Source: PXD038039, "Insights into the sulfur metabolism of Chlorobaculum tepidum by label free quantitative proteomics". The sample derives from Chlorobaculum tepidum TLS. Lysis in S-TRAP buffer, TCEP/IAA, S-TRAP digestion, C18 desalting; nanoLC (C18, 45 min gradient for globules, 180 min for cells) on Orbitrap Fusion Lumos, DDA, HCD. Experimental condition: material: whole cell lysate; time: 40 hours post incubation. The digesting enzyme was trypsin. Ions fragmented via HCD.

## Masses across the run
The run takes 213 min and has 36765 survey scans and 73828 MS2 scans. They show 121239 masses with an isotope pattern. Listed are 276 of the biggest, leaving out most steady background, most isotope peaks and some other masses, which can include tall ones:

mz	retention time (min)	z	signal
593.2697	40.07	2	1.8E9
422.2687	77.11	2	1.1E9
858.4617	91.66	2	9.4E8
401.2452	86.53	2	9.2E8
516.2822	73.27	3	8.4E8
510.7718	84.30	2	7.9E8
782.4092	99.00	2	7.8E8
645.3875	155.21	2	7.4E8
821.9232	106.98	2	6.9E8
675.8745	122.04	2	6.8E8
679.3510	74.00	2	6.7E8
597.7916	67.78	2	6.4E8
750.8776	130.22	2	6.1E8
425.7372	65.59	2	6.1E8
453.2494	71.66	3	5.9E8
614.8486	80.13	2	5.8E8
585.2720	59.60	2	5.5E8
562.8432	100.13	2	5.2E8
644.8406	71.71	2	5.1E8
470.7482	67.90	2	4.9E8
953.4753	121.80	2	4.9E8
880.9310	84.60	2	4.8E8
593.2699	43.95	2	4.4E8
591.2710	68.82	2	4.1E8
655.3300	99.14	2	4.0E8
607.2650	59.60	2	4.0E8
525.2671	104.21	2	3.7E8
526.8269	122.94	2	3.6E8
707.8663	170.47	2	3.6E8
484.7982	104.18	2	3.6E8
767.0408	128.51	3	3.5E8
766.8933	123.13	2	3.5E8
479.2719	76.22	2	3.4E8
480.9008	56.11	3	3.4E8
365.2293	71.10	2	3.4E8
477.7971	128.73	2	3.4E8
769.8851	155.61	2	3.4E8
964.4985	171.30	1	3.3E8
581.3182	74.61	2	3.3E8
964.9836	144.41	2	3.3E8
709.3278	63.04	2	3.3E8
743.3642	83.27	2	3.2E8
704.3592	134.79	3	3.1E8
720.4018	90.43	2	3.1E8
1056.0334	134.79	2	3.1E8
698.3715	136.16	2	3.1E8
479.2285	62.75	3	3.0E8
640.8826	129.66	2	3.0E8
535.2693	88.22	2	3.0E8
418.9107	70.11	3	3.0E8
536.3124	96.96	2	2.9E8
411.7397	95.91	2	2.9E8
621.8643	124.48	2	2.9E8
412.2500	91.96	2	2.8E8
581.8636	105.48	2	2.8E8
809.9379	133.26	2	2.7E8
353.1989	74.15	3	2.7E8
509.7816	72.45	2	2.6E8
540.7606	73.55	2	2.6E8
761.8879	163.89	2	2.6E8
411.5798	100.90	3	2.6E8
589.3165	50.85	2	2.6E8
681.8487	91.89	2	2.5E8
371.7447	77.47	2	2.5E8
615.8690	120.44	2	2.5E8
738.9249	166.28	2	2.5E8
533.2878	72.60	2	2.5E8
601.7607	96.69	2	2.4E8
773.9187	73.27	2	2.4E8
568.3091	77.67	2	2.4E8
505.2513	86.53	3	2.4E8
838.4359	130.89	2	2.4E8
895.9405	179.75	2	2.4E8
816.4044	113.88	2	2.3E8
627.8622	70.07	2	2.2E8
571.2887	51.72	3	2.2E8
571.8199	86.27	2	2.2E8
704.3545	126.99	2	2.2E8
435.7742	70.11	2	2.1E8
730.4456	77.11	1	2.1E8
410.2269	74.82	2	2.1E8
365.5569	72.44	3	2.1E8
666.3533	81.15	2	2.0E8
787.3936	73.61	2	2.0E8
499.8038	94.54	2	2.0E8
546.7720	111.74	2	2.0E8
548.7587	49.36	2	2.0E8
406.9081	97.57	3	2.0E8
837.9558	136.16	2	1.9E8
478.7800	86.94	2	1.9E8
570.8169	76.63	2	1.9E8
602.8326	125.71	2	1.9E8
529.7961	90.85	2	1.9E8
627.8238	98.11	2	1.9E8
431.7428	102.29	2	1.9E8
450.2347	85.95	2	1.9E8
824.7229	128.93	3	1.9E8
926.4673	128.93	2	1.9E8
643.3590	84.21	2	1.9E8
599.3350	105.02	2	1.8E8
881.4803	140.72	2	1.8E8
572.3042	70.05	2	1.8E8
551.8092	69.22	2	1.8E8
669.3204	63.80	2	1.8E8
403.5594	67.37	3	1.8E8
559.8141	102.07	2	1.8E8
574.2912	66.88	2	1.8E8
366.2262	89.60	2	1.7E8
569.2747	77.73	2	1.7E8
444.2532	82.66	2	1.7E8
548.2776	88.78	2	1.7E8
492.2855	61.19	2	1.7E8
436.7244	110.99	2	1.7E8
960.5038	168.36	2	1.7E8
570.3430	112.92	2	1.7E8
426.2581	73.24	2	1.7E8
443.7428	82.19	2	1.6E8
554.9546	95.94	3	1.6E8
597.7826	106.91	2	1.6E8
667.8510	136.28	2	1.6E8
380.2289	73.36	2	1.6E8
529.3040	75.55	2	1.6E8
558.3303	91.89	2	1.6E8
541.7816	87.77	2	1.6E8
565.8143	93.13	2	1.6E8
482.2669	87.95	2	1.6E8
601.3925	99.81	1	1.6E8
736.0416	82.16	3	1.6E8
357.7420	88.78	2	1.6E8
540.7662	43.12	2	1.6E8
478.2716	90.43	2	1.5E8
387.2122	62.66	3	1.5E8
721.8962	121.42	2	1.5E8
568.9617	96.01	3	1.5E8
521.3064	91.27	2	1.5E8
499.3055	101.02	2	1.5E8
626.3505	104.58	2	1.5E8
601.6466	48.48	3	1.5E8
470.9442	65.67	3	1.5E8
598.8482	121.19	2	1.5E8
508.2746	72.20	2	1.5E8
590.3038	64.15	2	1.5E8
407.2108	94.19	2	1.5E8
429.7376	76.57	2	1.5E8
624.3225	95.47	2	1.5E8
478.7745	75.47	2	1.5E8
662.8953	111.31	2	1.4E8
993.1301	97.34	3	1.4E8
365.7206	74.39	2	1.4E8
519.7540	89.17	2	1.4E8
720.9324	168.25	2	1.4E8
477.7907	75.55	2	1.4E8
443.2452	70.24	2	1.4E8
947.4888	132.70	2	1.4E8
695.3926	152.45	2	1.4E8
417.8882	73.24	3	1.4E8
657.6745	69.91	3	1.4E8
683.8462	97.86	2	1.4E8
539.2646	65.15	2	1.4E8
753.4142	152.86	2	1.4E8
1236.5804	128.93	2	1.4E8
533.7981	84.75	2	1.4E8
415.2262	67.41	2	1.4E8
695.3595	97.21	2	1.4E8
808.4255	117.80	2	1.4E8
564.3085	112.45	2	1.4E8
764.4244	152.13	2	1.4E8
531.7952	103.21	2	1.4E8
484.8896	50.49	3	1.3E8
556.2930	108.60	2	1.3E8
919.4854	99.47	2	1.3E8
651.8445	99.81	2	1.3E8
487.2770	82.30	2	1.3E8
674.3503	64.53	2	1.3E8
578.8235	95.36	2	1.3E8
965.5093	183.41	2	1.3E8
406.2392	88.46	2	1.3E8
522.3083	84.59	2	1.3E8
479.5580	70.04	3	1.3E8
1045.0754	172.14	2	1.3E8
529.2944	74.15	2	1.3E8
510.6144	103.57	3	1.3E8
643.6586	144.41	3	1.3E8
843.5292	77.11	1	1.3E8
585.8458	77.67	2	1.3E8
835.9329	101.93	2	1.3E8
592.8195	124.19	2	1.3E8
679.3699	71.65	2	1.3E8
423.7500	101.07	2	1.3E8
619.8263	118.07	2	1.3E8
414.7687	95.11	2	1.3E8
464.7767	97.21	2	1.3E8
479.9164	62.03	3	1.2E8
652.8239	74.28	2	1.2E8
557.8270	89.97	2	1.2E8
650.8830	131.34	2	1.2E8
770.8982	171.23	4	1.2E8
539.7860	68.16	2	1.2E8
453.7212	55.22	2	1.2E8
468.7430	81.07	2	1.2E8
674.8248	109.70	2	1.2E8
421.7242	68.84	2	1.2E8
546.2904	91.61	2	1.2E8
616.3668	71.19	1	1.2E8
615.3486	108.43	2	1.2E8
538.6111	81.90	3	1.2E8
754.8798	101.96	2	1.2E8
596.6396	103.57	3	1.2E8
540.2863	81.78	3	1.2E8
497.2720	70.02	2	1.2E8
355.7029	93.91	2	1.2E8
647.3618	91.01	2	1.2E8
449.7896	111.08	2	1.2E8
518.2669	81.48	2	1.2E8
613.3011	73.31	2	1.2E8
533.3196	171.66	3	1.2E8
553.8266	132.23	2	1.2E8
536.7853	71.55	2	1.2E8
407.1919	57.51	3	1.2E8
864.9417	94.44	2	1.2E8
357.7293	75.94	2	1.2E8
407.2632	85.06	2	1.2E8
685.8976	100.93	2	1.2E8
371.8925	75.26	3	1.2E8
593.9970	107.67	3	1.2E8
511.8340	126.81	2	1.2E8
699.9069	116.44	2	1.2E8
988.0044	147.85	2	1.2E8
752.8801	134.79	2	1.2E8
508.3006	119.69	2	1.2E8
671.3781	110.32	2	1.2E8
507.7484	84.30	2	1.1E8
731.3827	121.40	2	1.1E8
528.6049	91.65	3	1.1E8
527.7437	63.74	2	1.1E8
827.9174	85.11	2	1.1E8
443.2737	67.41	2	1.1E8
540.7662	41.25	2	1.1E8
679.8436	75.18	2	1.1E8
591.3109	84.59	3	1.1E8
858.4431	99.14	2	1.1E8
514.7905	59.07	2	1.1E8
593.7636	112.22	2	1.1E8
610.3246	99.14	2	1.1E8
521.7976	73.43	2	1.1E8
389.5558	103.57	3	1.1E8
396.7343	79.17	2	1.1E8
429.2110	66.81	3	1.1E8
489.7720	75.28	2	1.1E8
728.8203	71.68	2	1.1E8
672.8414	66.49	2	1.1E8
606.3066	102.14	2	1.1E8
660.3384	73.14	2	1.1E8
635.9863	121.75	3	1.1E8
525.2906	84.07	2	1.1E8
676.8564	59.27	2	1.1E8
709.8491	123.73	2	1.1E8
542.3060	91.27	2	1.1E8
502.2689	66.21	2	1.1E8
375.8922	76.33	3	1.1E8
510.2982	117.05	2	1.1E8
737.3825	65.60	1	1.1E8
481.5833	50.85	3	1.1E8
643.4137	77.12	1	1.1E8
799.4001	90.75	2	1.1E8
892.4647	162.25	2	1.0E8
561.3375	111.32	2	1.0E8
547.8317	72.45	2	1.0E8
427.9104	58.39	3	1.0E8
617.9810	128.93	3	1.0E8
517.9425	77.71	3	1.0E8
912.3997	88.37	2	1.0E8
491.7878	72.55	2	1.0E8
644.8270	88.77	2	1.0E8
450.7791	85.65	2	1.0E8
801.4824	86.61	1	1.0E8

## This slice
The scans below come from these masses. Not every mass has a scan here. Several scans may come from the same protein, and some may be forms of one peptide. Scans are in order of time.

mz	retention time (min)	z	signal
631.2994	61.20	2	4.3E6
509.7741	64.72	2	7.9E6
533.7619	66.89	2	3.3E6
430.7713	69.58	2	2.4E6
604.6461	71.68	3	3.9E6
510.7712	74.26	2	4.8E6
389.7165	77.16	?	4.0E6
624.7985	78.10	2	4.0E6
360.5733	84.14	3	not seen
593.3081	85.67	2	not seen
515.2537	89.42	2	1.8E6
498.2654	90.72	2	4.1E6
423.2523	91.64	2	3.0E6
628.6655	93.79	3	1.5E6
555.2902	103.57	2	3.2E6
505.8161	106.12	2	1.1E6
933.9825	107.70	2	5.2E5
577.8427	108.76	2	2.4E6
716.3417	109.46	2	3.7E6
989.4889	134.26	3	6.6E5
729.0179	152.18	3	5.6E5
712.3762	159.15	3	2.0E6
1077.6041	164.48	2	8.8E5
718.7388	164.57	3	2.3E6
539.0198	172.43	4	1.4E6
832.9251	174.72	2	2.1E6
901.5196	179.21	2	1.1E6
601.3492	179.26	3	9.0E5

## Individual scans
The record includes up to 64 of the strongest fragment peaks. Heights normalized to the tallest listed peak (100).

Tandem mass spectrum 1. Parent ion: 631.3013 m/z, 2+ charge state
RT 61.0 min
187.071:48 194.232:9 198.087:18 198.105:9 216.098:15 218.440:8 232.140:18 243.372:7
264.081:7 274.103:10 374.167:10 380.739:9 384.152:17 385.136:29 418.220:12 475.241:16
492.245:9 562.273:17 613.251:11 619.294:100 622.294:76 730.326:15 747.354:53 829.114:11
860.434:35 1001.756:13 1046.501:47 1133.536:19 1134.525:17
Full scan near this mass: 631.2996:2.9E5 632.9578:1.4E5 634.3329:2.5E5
Hits:
#1 QSGELQGSGWGR | 99%
Protein: Flavinylation-associated cytochrome domain-containing protein (CT0275, Q8KFP7)
What each peak is:
  187.071 internal-GE
  198.087 b2-H2O
  216.098 b2
  232.140 y2
  274.103 internal-SGE
  384.152 b4-H2O
  385.136 b4-NH3
  418.220 y3
  475.241 y4
  562.273 y5
  619.294 y6
  622.294 p-H2O²⁺
  730.326 y7-NH3
  747.354 y7
  860.434 y8
  1046.501 y10
  1133.536 y11

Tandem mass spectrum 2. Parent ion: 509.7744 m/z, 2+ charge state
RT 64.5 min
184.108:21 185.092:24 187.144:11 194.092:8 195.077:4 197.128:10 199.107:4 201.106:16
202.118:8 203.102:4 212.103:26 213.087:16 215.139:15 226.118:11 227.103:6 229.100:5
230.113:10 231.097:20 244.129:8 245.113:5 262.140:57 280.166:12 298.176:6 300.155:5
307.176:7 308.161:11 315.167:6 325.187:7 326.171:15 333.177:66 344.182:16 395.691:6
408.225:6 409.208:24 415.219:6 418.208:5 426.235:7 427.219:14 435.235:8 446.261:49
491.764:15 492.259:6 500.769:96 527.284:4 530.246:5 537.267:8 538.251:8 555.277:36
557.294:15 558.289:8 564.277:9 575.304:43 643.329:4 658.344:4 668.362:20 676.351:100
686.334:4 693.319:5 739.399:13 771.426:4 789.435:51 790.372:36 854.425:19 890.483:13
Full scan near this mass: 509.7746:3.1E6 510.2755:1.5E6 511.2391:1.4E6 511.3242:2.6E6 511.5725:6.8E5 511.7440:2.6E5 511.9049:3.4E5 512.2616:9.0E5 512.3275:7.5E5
Hits:
#1 QTLTEIADK | 99%
Protein: Flavinylation-associated cytochrome domain-containing protein (CT0275, Q8KFP7)
What each peak is:
  187.144 internal-TL-CO
  197.128 internal-TL-H2O
  202.118 a2
  203.102 internal-TE-CO
  212.103 b2-H2O
  213.087 b2-NH3
  215.139 internal-TL
  230.113 b2
  231.097 internal-TE
  244.129 y2-H2O
  245.113 y2-NH3
  262.140 y2
  300.155 internal-IAD
  315.167 y3-H2O
  325.187 b3-H2O
  326.171 b3-NH3
  333.177 y3
  344.182 internal-LTE
  415.219 internal-TEIA
  426.235 b4-H2O
  427.219 b4-NH3
  446.261 y4
  500.769 p-H2O²⁺
  555.277 b5-H2O
  557.294 y5-H2O
  575.304 y5
  658.344 y6-H2O
  668.362 b6-H2O
  676.351 y6
  739.399 b7-H2O
  771.426 y7-H2O
  789.435 y7
  854.425 b8-H2O
  890.483 y8

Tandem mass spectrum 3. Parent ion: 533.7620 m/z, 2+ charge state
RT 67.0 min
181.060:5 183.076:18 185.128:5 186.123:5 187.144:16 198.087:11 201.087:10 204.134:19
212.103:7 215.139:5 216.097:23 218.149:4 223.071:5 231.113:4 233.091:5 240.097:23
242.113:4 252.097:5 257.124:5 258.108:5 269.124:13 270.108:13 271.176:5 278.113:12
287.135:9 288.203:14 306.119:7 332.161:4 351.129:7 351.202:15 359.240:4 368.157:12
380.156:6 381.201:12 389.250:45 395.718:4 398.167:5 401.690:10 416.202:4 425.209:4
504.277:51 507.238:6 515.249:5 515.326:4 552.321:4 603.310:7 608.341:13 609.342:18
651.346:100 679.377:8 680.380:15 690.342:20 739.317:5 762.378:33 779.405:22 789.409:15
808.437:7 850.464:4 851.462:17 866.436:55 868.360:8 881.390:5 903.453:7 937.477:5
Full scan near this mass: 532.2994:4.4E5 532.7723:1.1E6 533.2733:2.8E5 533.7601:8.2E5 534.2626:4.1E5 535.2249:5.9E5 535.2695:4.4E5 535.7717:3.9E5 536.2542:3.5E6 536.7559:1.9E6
Hits:
#1 EASQFDTLR | 99%
Protein: DNA primase (dnaG, Q8KC38)
What each peak is:
  183.076 b2-H2O
  187.144 internal-TL-CO
  198.087 internal-SQ-H2O
  201.087 b2
  215.139 internal-TL
  216.097 internal-SQ
  269.124 internal-ASQ-H2O
  270.108 b3-H2O
  271.176 y2-NH3
  287.135 internal-ASQ
  288.203 y2
  381.201 y6-H2O²⁺
  389.250 y3
  398.167 b4-H2O
  425.209 y7-NH3²⁺
  504.277 y4
  651.346 y5
  762.378 y6-NH3
  779.405 y6
  866.436 y7
  937.477 y8

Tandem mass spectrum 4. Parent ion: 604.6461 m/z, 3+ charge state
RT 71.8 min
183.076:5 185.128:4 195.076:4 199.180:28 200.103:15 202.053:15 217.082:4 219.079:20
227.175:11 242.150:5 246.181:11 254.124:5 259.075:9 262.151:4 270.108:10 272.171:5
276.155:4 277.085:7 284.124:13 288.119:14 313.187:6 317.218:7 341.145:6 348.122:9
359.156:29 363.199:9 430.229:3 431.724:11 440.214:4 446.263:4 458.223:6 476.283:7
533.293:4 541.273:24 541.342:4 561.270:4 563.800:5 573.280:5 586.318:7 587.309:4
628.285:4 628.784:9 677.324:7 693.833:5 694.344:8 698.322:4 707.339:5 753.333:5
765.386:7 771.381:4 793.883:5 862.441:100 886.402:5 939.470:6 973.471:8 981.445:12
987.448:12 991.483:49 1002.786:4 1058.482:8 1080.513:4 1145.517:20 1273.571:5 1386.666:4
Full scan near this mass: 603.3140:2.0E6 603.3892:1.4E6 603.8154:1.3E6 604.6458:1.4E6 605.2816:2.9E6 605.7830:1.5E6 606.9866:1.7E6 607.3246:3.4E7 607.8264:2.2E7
Hits:
#1 IIAQLQSATSTHEQER | 99%
Protein: DNA primase (dnaG, Q8KC38)
What each peak is:
  199.180 a2
  227.175 b2
  561.270 y4
  628.285 y11-H2O²⁺
  628.784 y11-NH3²⁺
  693.833 y12²⁺
  698.322 y5
  886.402 y7
  987.448 y8
  1058.482 y9
  1145.517 y10
  1273.571 y11
  1386.666 y12

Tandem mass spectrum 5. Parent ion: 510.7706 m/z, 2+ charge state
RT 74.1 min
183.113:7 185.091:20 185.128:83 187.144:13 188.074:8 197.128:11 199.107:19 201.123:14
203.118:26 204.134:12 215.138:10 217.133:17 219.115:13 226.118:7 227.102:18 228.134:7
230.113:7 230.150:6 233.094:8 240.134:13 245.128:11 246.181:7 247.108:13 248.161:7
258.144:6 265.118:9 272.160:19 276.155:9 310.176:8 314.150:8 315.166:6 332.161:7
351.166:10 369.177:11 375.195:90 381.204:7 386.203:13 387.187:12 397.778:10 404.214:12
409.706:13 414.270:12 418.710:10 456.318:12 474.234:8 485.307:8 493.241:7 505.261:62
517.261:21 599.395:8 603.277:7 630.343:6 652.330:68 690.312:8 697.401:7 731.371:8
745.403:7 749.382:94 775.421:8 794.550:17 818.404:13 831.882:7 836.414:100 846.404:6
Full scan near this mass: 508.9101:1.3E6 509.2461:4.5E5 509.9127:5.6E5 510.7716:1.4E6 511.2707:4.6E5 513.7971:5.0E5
Hits:
#1 ALSPFTQEK | 99%
Protein: DNA primase (dnaG, Q8KC38)
What each peak is:
  183.113 internal-LS-H2O
  185.091 internal-SP
  185.128 b2
  201.123 internal-LS
  217.133 internal-PF-CO
  230.113 internal-TQ
  245.128 internal-PF
  258.144 y2-H2O
  272.160 b3
  276.155 y2
  314.150 internal-SPF-H2O
  332.161 internal-SPF
  375.195 y6²⁺
  386.203 y3-H2O
  387.187 y3-NH3
  404.214 y3
  409.706 y7-H2O²⁺
  418.710 y7²⁺
  474.234 internal-PFTQ
  505.261 y4
  603.277 internal-PFTQE
  652.330 y5
  731.371 y6-H2O
  749.382 y6
  818.404 y7-H2O
  836.414 y7

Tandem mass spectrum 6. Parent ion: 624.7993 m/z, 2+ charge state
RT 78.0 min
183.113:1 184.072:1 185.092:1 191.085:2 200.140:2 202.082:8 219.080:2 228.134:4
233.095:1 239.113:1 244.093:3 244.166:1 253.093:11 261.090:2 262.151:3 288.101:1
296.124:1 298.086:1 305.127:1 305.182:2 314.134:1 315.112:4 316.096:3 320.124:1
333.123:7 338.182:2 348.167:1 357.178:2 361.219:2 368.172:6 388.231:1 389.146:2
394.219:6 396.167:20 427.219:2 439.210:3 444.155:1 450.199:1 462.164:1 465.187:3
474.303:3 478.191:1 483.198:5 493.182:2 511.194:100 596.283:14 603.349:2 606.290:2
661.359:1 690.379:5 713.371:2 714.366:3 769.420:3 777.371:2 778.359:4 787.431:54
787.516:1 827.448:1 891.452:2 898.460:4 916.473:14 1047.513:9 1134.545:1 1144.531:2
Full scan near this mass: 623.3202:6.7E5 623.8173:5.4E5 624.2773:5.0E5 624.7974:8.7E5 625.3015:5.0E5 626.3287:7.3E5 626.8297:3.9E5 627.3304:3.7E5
Hits:
#1 NSMEPSELVSR | 99%
Protein: Flavinylation-associated cytochrome domain-containing protein (CT0275, Q8KFP7)
What each peak is:
  184.072 b2-H2O
  202.082 b2
  262.151 y2
  296.124 internal-EPS-H2O
  305.127 a3
  314.134 internal-EPS
  315.112 b3-H2O
  316.096 b3-NH3
  333.123 b3
  361.219 y3
  394.219 y7²⁺
  427.219 internal-PSEL
  444.155 b4-H2O
  462.164 b4
  474.303 y4
  603.349 y5
  690.379 y6
  769.420 y7-H2O
  787.431 y7
  898.460 y8-H2O
  916.473 y8
  1047.513 y9
  1134.545 y10

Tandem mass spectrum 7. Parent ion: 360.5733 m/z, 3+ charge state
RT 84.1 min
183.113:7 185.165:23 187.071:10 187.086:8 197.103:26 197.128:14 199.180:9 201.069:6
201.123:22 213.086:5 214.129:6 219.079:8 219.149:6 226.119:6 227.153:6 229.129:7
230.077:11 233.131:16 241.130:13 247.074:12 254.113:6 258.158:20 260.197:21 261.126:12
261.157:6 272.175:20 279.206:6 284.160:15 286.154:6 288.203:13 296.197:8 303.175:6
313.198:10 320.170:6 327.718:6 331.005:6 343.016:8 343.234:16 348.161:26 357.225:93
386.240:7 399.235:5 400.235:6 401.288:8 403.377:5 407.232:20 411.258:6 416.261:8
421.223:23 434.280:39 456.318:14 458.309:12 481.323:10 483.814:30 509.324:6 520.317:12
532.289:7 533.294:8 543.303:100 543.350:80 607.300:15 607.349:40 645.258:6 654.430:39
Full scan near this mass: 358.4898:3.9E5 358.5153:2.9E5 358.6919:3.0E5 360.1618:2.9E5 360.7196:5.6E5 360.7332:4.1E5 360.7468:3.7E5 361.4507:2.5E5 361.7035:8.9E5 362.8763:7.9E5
Hits:
#1 LVGRPVVLAR | 90%
Protein: Glycosyl transferase (CT0224, Q8KFU7)
What each peak is:
  185.165 a2
  229.129 y2-NH3
  327.718 y6²⁺
  434.280 y8²⁺
  458.309 y4
  483.814 y9²⁺
  654.430 y6

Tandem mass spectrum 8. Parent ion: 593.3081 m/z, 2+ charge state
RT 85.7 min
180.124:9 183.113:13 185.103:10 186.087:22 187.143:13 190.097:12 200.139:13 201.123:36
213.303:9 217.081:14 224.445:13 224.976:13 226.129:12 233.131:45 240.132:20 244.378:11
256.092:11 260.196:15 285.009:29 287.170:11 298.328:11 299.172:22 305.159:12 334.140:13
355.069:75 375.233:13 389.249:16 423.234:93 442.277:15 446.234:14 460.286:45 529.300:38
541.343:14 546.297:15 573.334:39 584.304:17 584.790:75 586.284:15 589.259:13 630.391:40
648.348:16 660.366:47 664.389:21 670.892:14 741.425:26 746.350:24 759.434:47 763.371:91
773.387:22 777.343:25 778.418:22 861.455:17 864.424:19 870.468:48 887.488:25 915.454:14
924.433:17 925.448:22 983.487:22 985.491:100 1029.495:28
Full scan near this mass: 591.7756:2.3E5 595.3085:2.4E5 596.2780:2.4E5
Hits:
#1 RNTLYDTFR | 60%
Protein: DNA primase (dnaG, Q8KC38), if the peptide is right
What each peak is:
  305.159 y2-NH3
  423.234 y3
  584.790 p-NH3²⁺
  648.348 b5
  746.350 b6-NH3
  763.371 b6
  864.424 b7
  915.454 y7
  1029.495 y8
Another precursor seems to contribute: KIM(+15.99)GDDTIQVSPTTVR/3 at m/z 592.98, with y3 375.233, y5 573.334, y6 660.366, y7 759.434, b7 777.343, y8 887.488

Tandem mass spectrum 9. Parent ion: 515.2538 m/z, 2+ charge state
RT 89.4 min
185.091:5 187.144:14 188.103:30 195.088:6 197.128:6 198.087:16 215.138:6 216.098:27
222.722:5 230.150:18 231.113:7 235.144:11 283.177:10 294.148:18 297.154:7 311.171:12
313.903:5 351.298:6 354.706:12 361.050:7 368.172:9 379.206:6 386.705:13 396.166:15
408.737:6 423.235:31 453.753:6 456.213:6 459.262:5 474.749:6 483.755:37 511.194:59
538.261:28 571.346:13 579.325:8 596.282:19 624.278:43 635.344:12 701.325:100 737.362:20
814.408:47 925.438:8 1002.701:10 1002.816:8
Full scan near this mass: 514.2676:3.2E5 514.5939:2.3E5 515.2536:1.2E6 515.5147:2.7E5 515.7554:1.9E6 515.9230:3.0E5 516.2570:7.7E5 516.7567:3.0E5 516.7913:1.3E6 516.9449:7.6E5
Hits:
#1 NTLYDTFR | 99%
Protein: DNA primase (dnaG, Q8KC38)
What each peak is:
  188.103 a2
  198.087 b2-H2O
  216.098 b2
  311.171 b3-H2O
  423.235 y3
  538.261 y4
  701.325 y5
  814.408 y6

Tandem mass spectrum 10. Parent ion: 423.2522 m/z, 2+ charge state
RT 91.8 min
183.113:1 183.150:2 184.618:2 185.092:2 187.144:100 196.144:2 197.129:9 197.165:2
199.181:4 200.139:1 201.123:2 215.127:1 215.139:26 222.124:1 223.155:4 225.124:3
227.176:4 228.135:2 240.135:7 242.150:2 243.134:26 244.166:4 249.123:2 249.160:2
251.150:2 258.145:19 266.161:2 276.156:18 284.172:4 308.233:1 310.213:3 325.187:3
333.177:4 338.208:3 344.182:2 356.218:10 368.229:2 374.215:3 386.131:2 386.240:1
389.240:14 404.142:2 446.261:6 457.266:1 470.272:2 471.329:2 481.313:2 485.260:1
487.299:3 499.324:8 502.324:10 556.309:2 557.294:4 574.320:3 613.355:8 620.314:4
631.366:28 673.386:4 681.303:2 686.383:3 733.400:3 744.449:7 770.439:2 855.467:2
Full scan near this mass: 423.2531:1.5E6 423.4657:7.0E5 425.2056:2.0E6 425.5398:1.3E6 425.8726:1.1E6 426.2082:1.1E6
Hits:
#1 TLELLEK | 99%
Protein: 5-formyltetrahydrofolate cyclo-ligase (CT1048, H2VFJ2)
What each peak is:
  187.144 a2
  197.129 b2-H2O
  199.181 internal-LL-CO
  215.139 b2
  225.124 internal-LE-H2O
  227.176 internal-LL
  243.134 internal-LE
  258.145 y2-H2O
  276.156 y2
  338.208 internal-LEL-H2O
  344.182 b3
  356.218 internal-LEL
  389.240 y3
  457.266 b4
  485.260 internal-ELLE
  502.324 y4
  613.355 y5-H2O
  631.366 y5
  744.449 y6

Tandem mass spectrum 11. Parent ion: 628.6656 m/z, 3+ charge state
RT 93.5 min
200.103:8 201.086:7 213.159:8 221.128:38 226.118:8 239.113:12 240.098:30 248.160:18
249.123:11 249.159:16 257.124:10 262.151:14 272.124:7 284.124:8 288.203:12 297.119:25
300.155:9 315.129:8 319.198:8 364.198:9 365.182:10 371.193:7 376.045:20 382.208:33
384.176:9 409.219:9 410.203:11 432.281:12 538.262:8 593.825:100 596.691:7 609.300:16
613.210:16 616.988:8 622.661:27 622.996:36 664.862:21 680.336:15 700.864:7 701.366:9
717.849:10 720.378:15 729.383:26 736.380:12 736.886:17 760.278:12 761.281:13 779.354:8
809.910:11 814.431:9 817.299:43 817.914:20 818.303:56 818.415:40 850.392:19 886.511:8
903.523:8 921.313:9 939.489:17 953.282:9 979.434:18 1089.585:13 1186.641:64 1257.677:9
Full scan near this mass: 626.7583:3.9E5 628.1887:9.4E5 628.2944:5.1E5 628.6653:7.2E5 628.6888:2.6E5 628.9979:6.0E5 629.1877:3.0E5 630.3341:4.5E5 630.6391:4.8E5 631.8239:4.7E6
Hits:
#1 QQGIEAAPGESIRDIATK | 99%
Protein: Flavinylation-associated cytochrome domain-containing protein (CT0275, Q8KFP7)
What each peak is:
  201.086 internal-EA
  226.118 internal-APG
  239.113 b2-H2O
  240.098 b2-NH3
  248.160 y2
  257.124 b2
  272.124 internal-EAA
  284.124 internal-PGE
  297.119 b3-NH3
  300.155 internal-GIE
  319.198 y3
  371.193 internal-GIEA
  409.219 b4-H2O
  410.203 b4-NH3
  432.281 y4
  538.262 b5-H2O
  593.825 y11²⁺
  609.300 b6-H2O
  622.661 p-H2O³⁺
  622.996 p-H2O³⁺ iso1
  664.862 y13²⁺
  680.336 b7-H2O
  717.849 b14-H2O²⁺
  720.378 y14-H2O²⁺
  729.383 y14²⁺
  809.910 b16-H2O²⁺
  814.431 y16²⁺
  903.523 y8
  1089.585 y10
  1186.641 y11
  1257.677 y12

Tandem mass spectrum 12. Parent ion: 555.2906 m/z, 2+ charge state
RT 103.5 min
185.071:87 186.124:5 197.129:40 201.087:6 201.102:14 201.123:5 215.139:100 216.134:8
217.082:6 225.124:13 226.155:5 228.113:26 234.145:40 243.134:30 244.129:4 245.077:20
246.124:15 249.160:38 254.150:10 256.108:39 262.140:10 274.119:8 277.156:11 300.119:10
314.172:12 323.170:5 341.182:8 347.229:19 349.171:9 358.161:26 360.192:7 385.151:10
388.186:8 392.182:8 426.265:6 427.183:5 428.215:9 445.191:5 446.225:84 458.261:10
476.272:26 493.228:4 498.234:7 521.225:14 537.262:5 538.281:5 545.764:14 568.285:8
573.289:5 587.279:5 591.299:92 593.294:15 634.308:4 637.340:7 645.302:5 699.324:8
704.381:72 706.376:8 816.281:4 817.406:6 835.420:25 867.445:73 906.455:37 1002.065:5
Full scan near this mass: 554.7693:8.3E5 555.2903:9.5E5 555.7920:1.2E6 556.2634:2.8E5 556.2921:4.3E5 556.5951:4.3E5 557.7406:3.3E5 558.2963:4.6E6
Hits:
#1 ELYIDELSK | 99%
Protein: DNA primase (dnaG, Q8KC38)
What each peak is:
  201.123 internal-LS
  215.139 a2
  216.134 y2-H2O
  217.082 internal-DE-CO
  225.124 b2-H2O
  234.145 y2
  243.134 b2
  245.077 internal-DE
  249.160 internal-LY-CO
  277.156 internal-LY
  347.229 y3
  358.161 internal-IDE
  388.186 b3-H2O
  392.182 internal-YID
  445.191 internal-DELS
  458.261 y4-H2O
  476.272 y4
  521.225 internal-YIDE
  573.289 y5-H2O
  591.299 y5
  634.308 b5
  704.381 y6
  867.445 y7

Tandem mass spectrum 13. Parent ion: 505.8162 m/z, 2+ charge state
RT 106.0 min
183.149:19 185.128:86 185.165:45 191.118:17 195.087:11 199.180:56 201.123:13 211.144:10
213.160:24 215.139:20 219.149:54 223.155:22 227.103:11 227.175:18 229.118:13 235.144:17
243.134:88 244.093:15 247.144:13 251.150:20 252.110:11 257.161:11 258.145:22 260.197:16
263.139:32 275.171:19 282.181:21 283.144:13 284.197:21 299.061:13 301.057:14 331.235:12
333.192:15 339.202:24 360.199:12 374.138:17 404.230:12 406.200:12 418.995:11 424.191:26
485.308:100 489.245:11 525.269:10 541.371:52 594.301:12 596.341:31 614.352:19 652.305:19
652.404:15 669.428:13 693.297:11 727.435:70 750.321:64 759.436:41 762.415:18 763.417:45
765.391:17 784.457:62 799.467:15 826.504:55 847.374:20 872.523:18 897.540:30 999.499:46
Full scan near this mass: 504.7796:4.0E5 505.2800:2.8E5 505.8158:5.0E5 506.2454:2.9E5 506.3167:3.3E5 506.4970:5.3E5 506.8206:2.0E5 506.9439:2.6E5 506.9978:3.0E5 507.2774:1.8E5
Hits:
#1 ALVLEPLQK | 98%
Protein: DNA primase (dnaG, Q8KC38)
What each peak is:
  185.128 b2
  257.161 y2-H2O
  258.145 y2-NH3
  275.171 y2
  284.197 b3
  339.202 internal-PLQ
  485.308 y4
  596.341 y5-H2O
  614.352 y5
  727.435 y6
  826.504 y7
Another precursor seems to contribute: ILDQPLALK/2 at m/z 505.82, with b2 227.175, y2 260.197, y3 331.235, y5 541.371, y6 669.428, y7 784.457, y8 897.540

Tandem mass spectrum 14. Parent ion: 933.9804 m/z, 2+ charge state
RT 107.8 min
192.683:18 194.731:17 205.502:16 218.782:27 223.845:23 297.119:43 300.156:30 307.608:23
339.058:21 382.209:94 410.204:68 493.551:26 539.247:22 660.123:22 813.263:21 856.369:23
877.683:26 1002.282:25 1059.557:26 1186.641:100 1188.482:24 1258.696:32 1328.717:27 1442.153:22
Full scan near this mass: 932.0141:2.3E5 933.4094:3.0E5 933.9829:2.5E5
Hits:
#1 (-17.03)-QQGIEAAPGESIRDIATK | 60%
Protein: Flavinylation-associated cytochrome domain-containing protein (CT0275, Q8KFP7), if the peptide is right
What each peak is:
  297.119 b3
  300.156 internal-GIE
  382.209 a4
  410.204 b4
  539.247 b5
  1186.641 y11
  1328.717 y13

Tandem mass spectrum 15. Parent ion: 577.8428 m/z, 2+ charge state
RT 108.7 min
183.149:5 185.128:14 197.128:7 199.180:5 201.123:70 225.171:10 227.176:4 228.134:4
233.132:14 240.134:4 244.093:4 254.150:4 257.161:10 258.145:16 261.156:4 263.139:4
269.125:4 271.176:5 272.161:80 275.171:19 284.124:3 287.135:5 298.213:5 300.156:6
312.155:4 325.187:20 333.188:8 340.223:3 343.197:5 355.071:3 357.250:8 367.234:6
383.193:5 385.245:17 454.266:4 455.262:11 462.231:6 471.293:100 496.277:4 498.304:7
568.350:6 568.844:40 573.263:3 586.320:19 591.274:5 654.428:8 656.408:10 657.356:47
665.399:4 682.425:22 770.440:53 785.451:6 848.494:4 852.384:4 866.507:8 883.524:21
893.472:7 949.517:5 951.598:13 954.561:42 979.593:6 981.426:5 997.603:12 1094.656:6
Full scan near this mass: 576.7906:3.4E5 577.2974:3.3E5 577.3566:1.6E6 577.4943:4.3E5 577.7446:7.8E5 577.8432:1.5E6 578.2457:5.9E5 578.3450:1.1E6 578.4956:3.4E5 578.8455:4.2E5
Hits:
#1 SIALIADPVQK | 99%
Protein: DNA primase (dnaG, Q8KC38)
What each peak is:
  185.128 internal-IA
  197.128 internal-PV
  199.180 internal-LI-CO
  201.123 b2
  227.176 internal-LI
  228.134 internal-VQ
  254.150 b3-H2O
  257.161 y2-H2O
  258.145 y2-NH3
  272.161 b3
  275.171 y2
  284.124 internal-ADP
  298.213 internal-IAL
  300.156 internal-IAD
  312.155 internal-DPV
  325.187 internal-PVQ
  357.250 a4
  367.234 b4-H2O
  383.193 internal-ADPV
  385.245 b4
  454.266 y4-NH3
  471.293 y4
  586.320 y5
  657.356 y6
  770.440 y7
  883.524 y8
  954.561 y9
Another precursor seems to contribute: RIVEALPSIR/2 at m/z 577.36, with b4 498.304, y6 656.408, b6 682.425, y7 785.451, b8 866.507, b9 979.593, y9 997.603

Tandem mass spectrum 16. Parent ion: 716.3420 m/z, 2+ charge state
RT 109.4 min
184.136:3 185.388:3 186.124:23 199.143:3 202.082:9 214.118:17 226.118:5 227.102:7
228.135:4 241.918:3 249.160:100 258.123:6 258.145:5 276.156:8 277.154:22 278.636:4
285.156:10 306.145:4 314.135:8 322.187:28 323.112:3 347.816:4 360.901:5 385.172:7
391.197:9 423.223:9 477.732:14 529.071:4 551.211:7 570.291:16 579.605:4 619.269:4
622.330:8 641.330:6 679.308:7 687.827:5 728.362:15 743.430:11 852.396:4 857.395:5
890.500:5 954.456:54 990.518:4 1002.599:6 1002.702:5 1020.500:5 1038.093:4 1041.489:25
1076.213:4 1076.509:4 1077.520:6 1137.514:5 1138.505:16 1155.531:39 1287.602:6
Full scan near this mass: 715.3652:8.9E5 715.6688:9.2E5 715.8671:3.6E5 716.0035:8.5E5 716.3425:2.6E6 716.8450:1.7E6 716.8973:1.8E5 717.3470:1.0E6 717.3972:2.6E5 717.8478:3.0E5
Hits:
#1 YINSPESAFFEK | 99%
Protein: DNA primase (dnaG, Q8KC38)
What each peak is:
  202.082 internal-NS
  227.102 internal-PE
  228.135 internal-IN
  249.160 a2
  258.145 y2-H2O
  276.156 y2
  277.154 b2
  306.145 internal-SAF
  314.135 internal-SPE
  385.172 internal-PESA
  391.197 b3
  423.223 y3
  477.732 y8²⁺
  570.291 y4
  641.330 y5
  679.308 internal-PESAFF
  728.362 y6
  954.456 y8
  1041.489 y9
  1137.514 y10-H2O
  1155.531 y10
Another precursor seems to contribute: NVAWWNSPNGPANDGKDFR/3 at m/z 715.67, with b2 214.118, b3 285.156, y2 322.187, y5 622.330, y10 1076.509, y12 1287.602

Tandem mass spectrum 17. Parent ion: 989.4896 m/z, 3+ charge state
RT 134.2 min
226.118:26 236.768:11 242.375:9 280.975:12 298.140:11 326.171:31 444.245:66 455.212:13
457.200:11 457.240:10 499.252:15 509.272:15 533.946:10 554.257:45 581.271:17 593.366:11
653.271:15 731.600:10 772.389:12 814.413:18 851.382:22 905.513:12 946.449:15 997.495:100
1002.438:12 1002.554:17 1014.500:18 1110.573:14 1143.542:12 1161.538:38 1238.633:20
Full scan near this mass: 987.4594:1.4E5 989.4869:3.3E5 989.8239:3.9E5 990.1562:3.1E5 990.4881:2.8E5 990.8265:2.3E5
Hits:
#1 TGGPPVPHAEAM(+15.99)PLDELGALPQVNDPAEK | 90%
Protein: Flavinylation-associated cytochrome domain-containing protein (CT0275, Q8KFP7)
What each peak is:
  226.118 internal-PQ
  298.140 internal-PAE
  326.171 internal-PLD
  444.245 y4
  455.212 internal-PLDE
  499.252 y9²⁺
  509.272 b6
  554.257 internal-PQVND
  581.271 b12²⁺
  653.271 internal-PHAEAM(+15.99)
  772.389 y7
  814.413 b9
  997.495 y9
  1014.500 b11
  1110.573 y10
  1161.538 b12
  1238.633 y12

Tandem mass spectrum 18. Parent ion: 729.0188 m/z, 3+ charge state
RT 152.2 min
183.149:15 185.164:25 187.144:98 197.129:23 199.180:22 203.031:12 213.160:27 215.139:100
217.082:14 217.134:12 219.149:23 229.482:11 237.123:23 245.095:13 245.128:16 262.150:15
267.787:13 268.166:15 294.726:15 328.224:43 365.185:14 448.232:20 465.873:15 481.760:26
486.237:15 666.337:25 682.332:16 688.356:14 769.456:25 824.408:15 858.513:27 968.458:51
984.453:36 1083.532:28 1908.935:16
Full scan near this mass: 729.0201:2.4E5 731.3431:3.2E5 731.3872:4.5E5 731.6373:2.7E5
Hits: unknown

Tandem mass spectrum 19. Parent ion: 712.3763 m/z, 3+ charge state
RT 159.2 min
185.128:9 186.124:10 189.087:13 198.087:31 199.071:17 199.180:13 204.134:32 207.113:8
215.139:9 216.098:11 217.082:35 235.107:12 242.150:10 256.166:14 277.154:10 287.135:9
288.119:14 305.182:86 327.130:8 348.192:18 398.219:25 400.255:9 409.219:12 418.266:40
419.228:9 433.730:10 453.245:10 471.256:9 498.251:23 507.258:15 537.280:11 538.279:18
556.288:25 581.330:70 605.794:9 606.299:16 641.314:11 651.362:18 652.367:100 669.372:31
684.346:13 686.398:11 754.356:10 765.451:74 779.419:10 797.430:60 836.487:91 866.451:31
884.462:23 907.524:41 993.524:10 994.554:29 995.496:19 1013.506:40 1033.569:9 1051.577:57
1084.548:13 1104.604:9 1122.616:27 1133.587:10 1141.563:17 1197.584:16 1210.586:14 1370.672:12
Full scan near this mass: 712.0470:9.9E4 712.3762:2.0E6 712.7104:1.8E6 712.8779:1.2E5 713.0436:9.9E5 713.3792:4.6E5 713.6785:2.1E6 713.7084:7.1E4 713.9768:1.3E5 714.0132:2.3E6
Hits:
#1 LFHGTLQSEAGSAALAYLTGK | 99%
Protein: DNA primase (dnaG, Q8KC38)
What each peak is:
  185.128 internal-AL
  186.124 y2-H2O
  189.087 internal-SE-CO
  198.087 internal-QS-H2O
  199.071 internal-SE-H2O
  204.134 y2
  207.113 internal-AY-CO
  215.139 internal-TL
  216.098 internal-QS
  217.082 internal-SE
  235.107 internal-AY
  242.150 internal-LQ
  256.166 internal-AAL
  277.154 internal-YL
  287.135 internal-AGSA
  288.119 internal-SEA
  305.182 y3
  348.192 internal-LAY
  398.219 b3
  400.255 y4-H2O
  409.219 internal-HGTL
  418.266 y4
  419.228 internal-ALAY
  433.730 b8-H2O²⁺
  498.251 b9-H2O²⁺
  507.258 b9²⁺
  538.279 b5-H2O
  556.288 b5
  581.330 y5
  605.794 b12-H2O²⁺
  641.314 b13-H2O²⁺
  651.362 b6-H2O
  652.367 y6
  669.372 b6
  765.451 y7
  779.419 b7-H2O
  797.430 b7
  836.487 y8
  866.451 b8-H2O
  884.462 b8
  907.524 y9
  994.554 y10
  995.496 b9-H2O
  1013.506 b9
  1033.569 y11-H2O
  1051.577 y11
  1084.548 b10
  1104.604 y12-H2O
  1122.616 y12
  1141.563 b11
  1210.586 b12-H2O
  1370.672 b14

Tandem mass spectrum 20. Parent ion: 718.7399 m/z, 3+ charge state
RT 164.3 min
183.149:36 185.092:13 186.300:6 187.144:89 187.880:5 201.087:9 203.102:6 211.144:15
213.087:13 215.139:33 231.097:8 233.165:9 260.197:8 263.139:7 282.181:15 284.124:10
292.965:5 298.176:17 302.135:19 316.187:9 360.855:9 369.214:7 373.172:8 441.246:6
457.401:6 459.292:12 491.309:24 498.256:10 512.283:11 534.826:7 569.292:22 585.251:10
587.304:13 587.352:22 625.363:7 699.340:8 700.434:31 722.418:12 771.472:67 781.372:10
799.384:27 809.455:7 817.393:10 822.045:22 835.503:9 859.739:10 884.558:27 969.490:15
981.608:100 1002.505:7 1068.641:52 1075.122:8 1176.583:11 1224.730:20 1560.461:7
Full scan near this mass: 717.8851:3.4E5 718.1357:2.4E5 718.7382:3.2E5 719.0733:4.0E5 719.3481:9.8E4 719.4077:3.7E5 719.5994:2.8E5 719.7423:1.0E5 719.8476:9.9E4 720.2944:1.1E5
Hits:
#1 TLTEAAETIGVSPLALQQALK | 99%
Protein: Flavinylation-associated cytochrome domain-containing protein (CT0275, Q8KFP7)
What each peak is:
  183.149 internal-PL-CO
  185.092 internal-SP
  187.144 a2
  201.087 internal-EA
  203.102 internal-TE-CO
  211.144 internal-PL
  213.087 internal-TE-H2O
  215.139 b2
  231.097 internal-TE
  260.197 y2
  282.181 internal-PLA
  284.124 internal-TEA-H2O
  298.176 b3-H2O
  302.135 internal-TEA
  316.187 b3
  369.214 internal-SPLA
  373.172 internal-TEAA
  441.246 internal-ALQQ
  459.292 y4
  491.309 y9²⁺
  498.256 b5-H2O
  534.826 y10²⁺
  569.292 b6-H2O
  587.304 b6
  587.352 y5
  700.434 y6
  771.472 y7
  799.384 b8-H2O
  817.393 b8
  884.558 y8
  969.490 b10-H2O
  981.608 y9
  1068.641 y10
  1224.730 y12

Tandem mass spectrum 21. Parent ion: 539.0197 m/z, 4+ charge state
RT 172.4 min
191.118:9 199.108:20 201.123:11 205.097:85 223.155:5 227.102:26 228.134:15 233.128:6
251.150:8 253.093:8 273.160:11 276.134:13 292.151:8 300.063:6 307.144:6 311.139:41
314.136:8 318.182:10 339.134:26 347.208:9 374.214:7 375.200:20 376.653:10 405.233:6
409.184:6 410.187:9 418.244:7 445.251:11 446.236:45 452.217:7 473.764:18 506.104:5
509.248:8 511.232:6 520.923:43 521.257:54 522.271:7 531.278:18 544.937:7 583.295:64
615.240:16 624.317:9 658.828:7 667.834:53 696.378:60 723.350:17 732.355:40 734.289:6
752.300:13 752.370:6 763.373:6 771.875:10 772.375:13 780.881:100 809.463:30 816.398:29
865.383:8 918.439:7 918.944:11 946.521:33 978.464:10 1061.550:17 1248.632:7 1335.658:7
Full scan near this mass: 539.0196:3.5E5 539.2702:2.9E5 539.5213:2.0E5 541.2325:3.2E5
Hits:
#1 FGLGFAPESWDHLLHAAER | 99%
Protein: DNA primase (dnaG, Q8KC38)
What each peak is:
  199.108 internal-PE-CO
  205.097 b2
  223.155 internal-HL-CO
  227.102 internal-PE
  228.134 internal-GLG
  251.150 internal-HL
  253.093 internal-DH
  276.134 internal-GFA
  292.151 y5²⁺
  314.136 internal-PES
  318.182 b3
  347.208 a4
  375.200 b4
  405.233 y7²⁺
  409.184 internal-HAAE
  446.236 y4
  473.764 y8²⁺
  520.923 y13³⁺
  521.257 y13³⁺ iso1
  522.271 b5
  531.278 y9²⁺
  583.295 y5
  615.240 internal-PESWD
  624.317 y10²⁺
  658.828 y11-H2O²⁺
  667.834 y11²⁺
  696.378 y6
  723.350 y12-H2O²⁺
  732.355 y12²⁺
  752.300 internal-PESWDH
  771.875 y13-H2O²⁺
  772.375 y13-NH3²⁺
  780.881 y13²⁺
  809.463 y7
  816.398 y14²⁺
  918.439 y16²⁺
  918.944 y16²⁺ iso1
  946.521 y8
  1061.550 y9

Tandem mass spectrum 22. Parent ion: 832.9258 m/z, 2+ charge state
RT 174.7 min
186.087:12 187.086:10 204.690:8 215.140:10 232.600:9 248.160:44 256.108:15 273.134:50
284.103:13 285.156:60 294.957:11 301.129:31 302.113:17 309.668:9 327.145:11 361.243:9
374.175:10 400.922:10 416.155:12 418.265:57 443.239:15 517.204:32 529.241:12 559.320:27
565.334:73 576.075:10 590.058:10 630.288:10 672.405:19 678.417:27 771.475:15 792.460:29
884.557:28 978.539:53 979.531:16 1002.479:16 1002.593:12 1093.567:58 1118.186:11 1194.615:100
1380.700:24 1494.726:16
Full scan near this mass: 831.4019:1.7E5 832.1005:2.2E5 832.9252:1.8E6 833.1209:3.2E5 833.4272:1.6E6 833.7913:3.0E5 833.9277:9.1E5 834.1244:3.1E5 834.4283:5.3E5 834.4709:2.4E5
Hits:
#1 VANWTDWNIFGLTK | 99%
Protein: Flavinylation-associated cytochrome domain-containing protein (CT0275, Q8KFP7)
What each peak is:
  186.087 internal-AN
  248.160 y2
  273.134 internal-NW-CO
  285.156 b3
  301.129 internal-NW
  302.113 internal-DW
  361.243 y3
  416.155 internal-DWN
  418.265 y4
  517.204 internal-NWTD
  529.241 internal-DWNI
  565.334 y5
  678.417 y6
  792.460 y7
  978.539 y8
  1093.567 y9
  1194.615 y10
  1380.700 y11
  1494.726 y12
Another precursor seems to contribute: LTNDNILGTIAGDDTVLVIPSTVR/3 at m/z 833.12, with b2 215.140, y5 559.320, y6 672.405, y7 771.475, y8 884.557

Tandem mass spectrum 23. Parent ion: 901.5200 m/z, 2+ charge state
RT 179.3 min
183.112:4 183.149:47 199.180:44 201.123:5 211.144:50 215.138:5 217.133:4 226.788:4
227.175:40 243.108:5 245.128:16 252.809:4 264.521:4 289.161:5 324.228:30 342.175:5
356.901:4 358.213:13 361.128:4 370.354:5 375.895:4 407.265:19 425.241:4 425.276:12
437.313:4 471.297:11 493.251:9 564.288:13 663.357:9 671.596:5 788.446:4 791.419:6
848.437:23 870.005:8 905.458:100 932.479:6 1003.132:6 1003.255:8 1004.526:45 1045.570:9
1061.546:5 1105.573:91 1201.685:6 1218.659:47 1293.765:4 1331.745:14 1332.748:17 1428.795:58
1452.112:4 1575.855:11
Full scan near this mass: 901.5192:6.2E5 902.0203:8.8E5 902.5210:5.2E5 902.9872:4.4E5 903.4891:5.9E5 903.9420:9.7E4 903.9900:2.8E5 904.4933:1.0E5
Hits:
#1 IIFPILTVGGQVAGFGGR | 99%
Protein: DNA primase (dnaG, Q8KC38)
What each peak is:
  183.112 internal-TV-H2O
  183.149 internal-PI-CO
  199.180 a2
  201.123 internal-TV
  211.144 internal-PI
  215.138 internal-LT
  217.133 internal-FP-CO
  227.175 b2
  243.108 internal-GGQ
  245.128 internal-FP
  289.161 y3
  324.228 internal-PIL
  342.175 internal-VGGQ
  358.213 internal-IFP
  425.276 internal-PILT
  471.297 b4
  493.251 y5
  564.288 y6
  663.357 y7
  791.419 y8
  848.437 y9
  905.458 y10
  1004.526 y11
  1105.573 y12
  1218.659 y13
  1331.745 y14
  1332.748 y14 iso1
  1428.795 y15
  1575.855 y16

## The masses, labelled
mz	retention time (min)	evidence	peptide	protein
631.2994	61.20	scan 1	QSGELQGSGWGR	Flavinylation-associated cytochrome domain-containing protein (Q8KFP7)
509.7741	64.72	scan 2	QTLTEIADK	Flavinylation-associated cytochrome domain-containing protein (Q8KFP7)
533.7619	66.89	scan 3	EASQFDTLR	dnaG
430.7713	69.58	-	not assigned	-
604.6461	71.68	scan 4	IIAQLQSATSTHEQER	dnaG
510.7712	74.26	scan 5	ALSPFTQEK	dnaG
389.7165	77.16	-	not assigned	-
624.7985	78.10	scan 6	NSMEPSELVSR	Flavinylation-associated cytochrome domain-containing protein (Q8KFP7)
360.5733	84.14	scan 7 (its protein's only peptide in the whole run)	LVGRPVVLAR	Glycosyl transferase (Q8KFU7) (rests on one peptide)
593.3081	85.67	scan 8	RNTLYDTFR (uncertain)	dnaG, if the peptide is right
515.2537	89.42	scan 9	NTLYDTFR	dnaG
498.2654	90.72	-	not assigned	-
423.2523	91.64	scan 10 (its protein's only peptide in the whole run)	TLELLEK	5-formyltetrahydrofolate cyclo-ligase (H2VFJ2) (rests on one peptide)
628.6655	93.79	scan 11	QQGIEAAPGESIRDIATK	Flavinylation-associated cytochrome domain-containing protein (Q8KFP7)
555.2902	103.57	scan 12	ELYIDELSK	dnaG
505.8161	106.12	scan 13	ALVLEPLQK	dnaG
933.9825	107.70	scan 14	(-17.03)-QQGIEAAPGESIRDIATK (uncertain)	Flavinylation-associated cytochrome domain-containing protein (Q8KFP7), if the peptide is right
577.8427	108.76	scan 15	SIALIADPVQK	dnaG
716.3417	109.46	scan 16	YINSPESAFFEK	dnaG
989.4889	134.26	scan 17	TGGPPVPHAEAM(+15.99)PLDELGALPQVNDPAEK	Flavinylation-associated cytochrome domain-containing protein (Q8KFP7)
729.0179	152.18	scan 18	not assigned	-
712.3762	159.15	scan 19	LFHGTLQSEAGSAALAYLTGK	dnaG
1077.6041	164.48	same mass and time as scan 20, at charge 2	TLTEAAETIGVSPLALQQALK	Flavinylation-associated cytochrome domain-containing protein (Q8KFP7)
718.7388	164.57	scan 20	TLTEAAETIGVSPLALQQALK	Flavinylation-associated cytochrome domain-containing protein (Q8KFP7)
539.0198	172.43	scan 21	FGLGFAPESWDHLLHAAER	dnaG
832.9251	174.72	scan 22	VANWTDWNIFGLTK	Flavinylation-associated cytochrome domain-containing protein (Q8KFP7)
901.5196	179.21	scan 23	IIFPILTVGGQVAGFGGR	dnaG
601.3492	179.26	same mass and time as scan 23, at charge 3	IIFPILTVGGQVAGFGGR	dnaG

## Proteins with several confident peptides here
- Scans 1, 2, 6, 11, 17, 20 and 22: 7 peptides of Flavinylation-associated cytochrome domain-containing protein (CT0275, Q8KFP7). These scans cover residues 39-52, 139-167, 184-192, 209-220 and 222-271 of its 279 residues. Scan 14 may belong here too.
- Scans 3, 4, 5, 9, 12, 13, 15, 16, 19, 21 and 23: 11 peptides of DNA primase (dnaG, Q8KC38). These scans cover residues 30-38, 104-112, 117-137, 148-166, 187-194, 197-214, 225-236, 391-410, 568-576 and 581-596 of its 625 residues. Scan 8 may belong here too.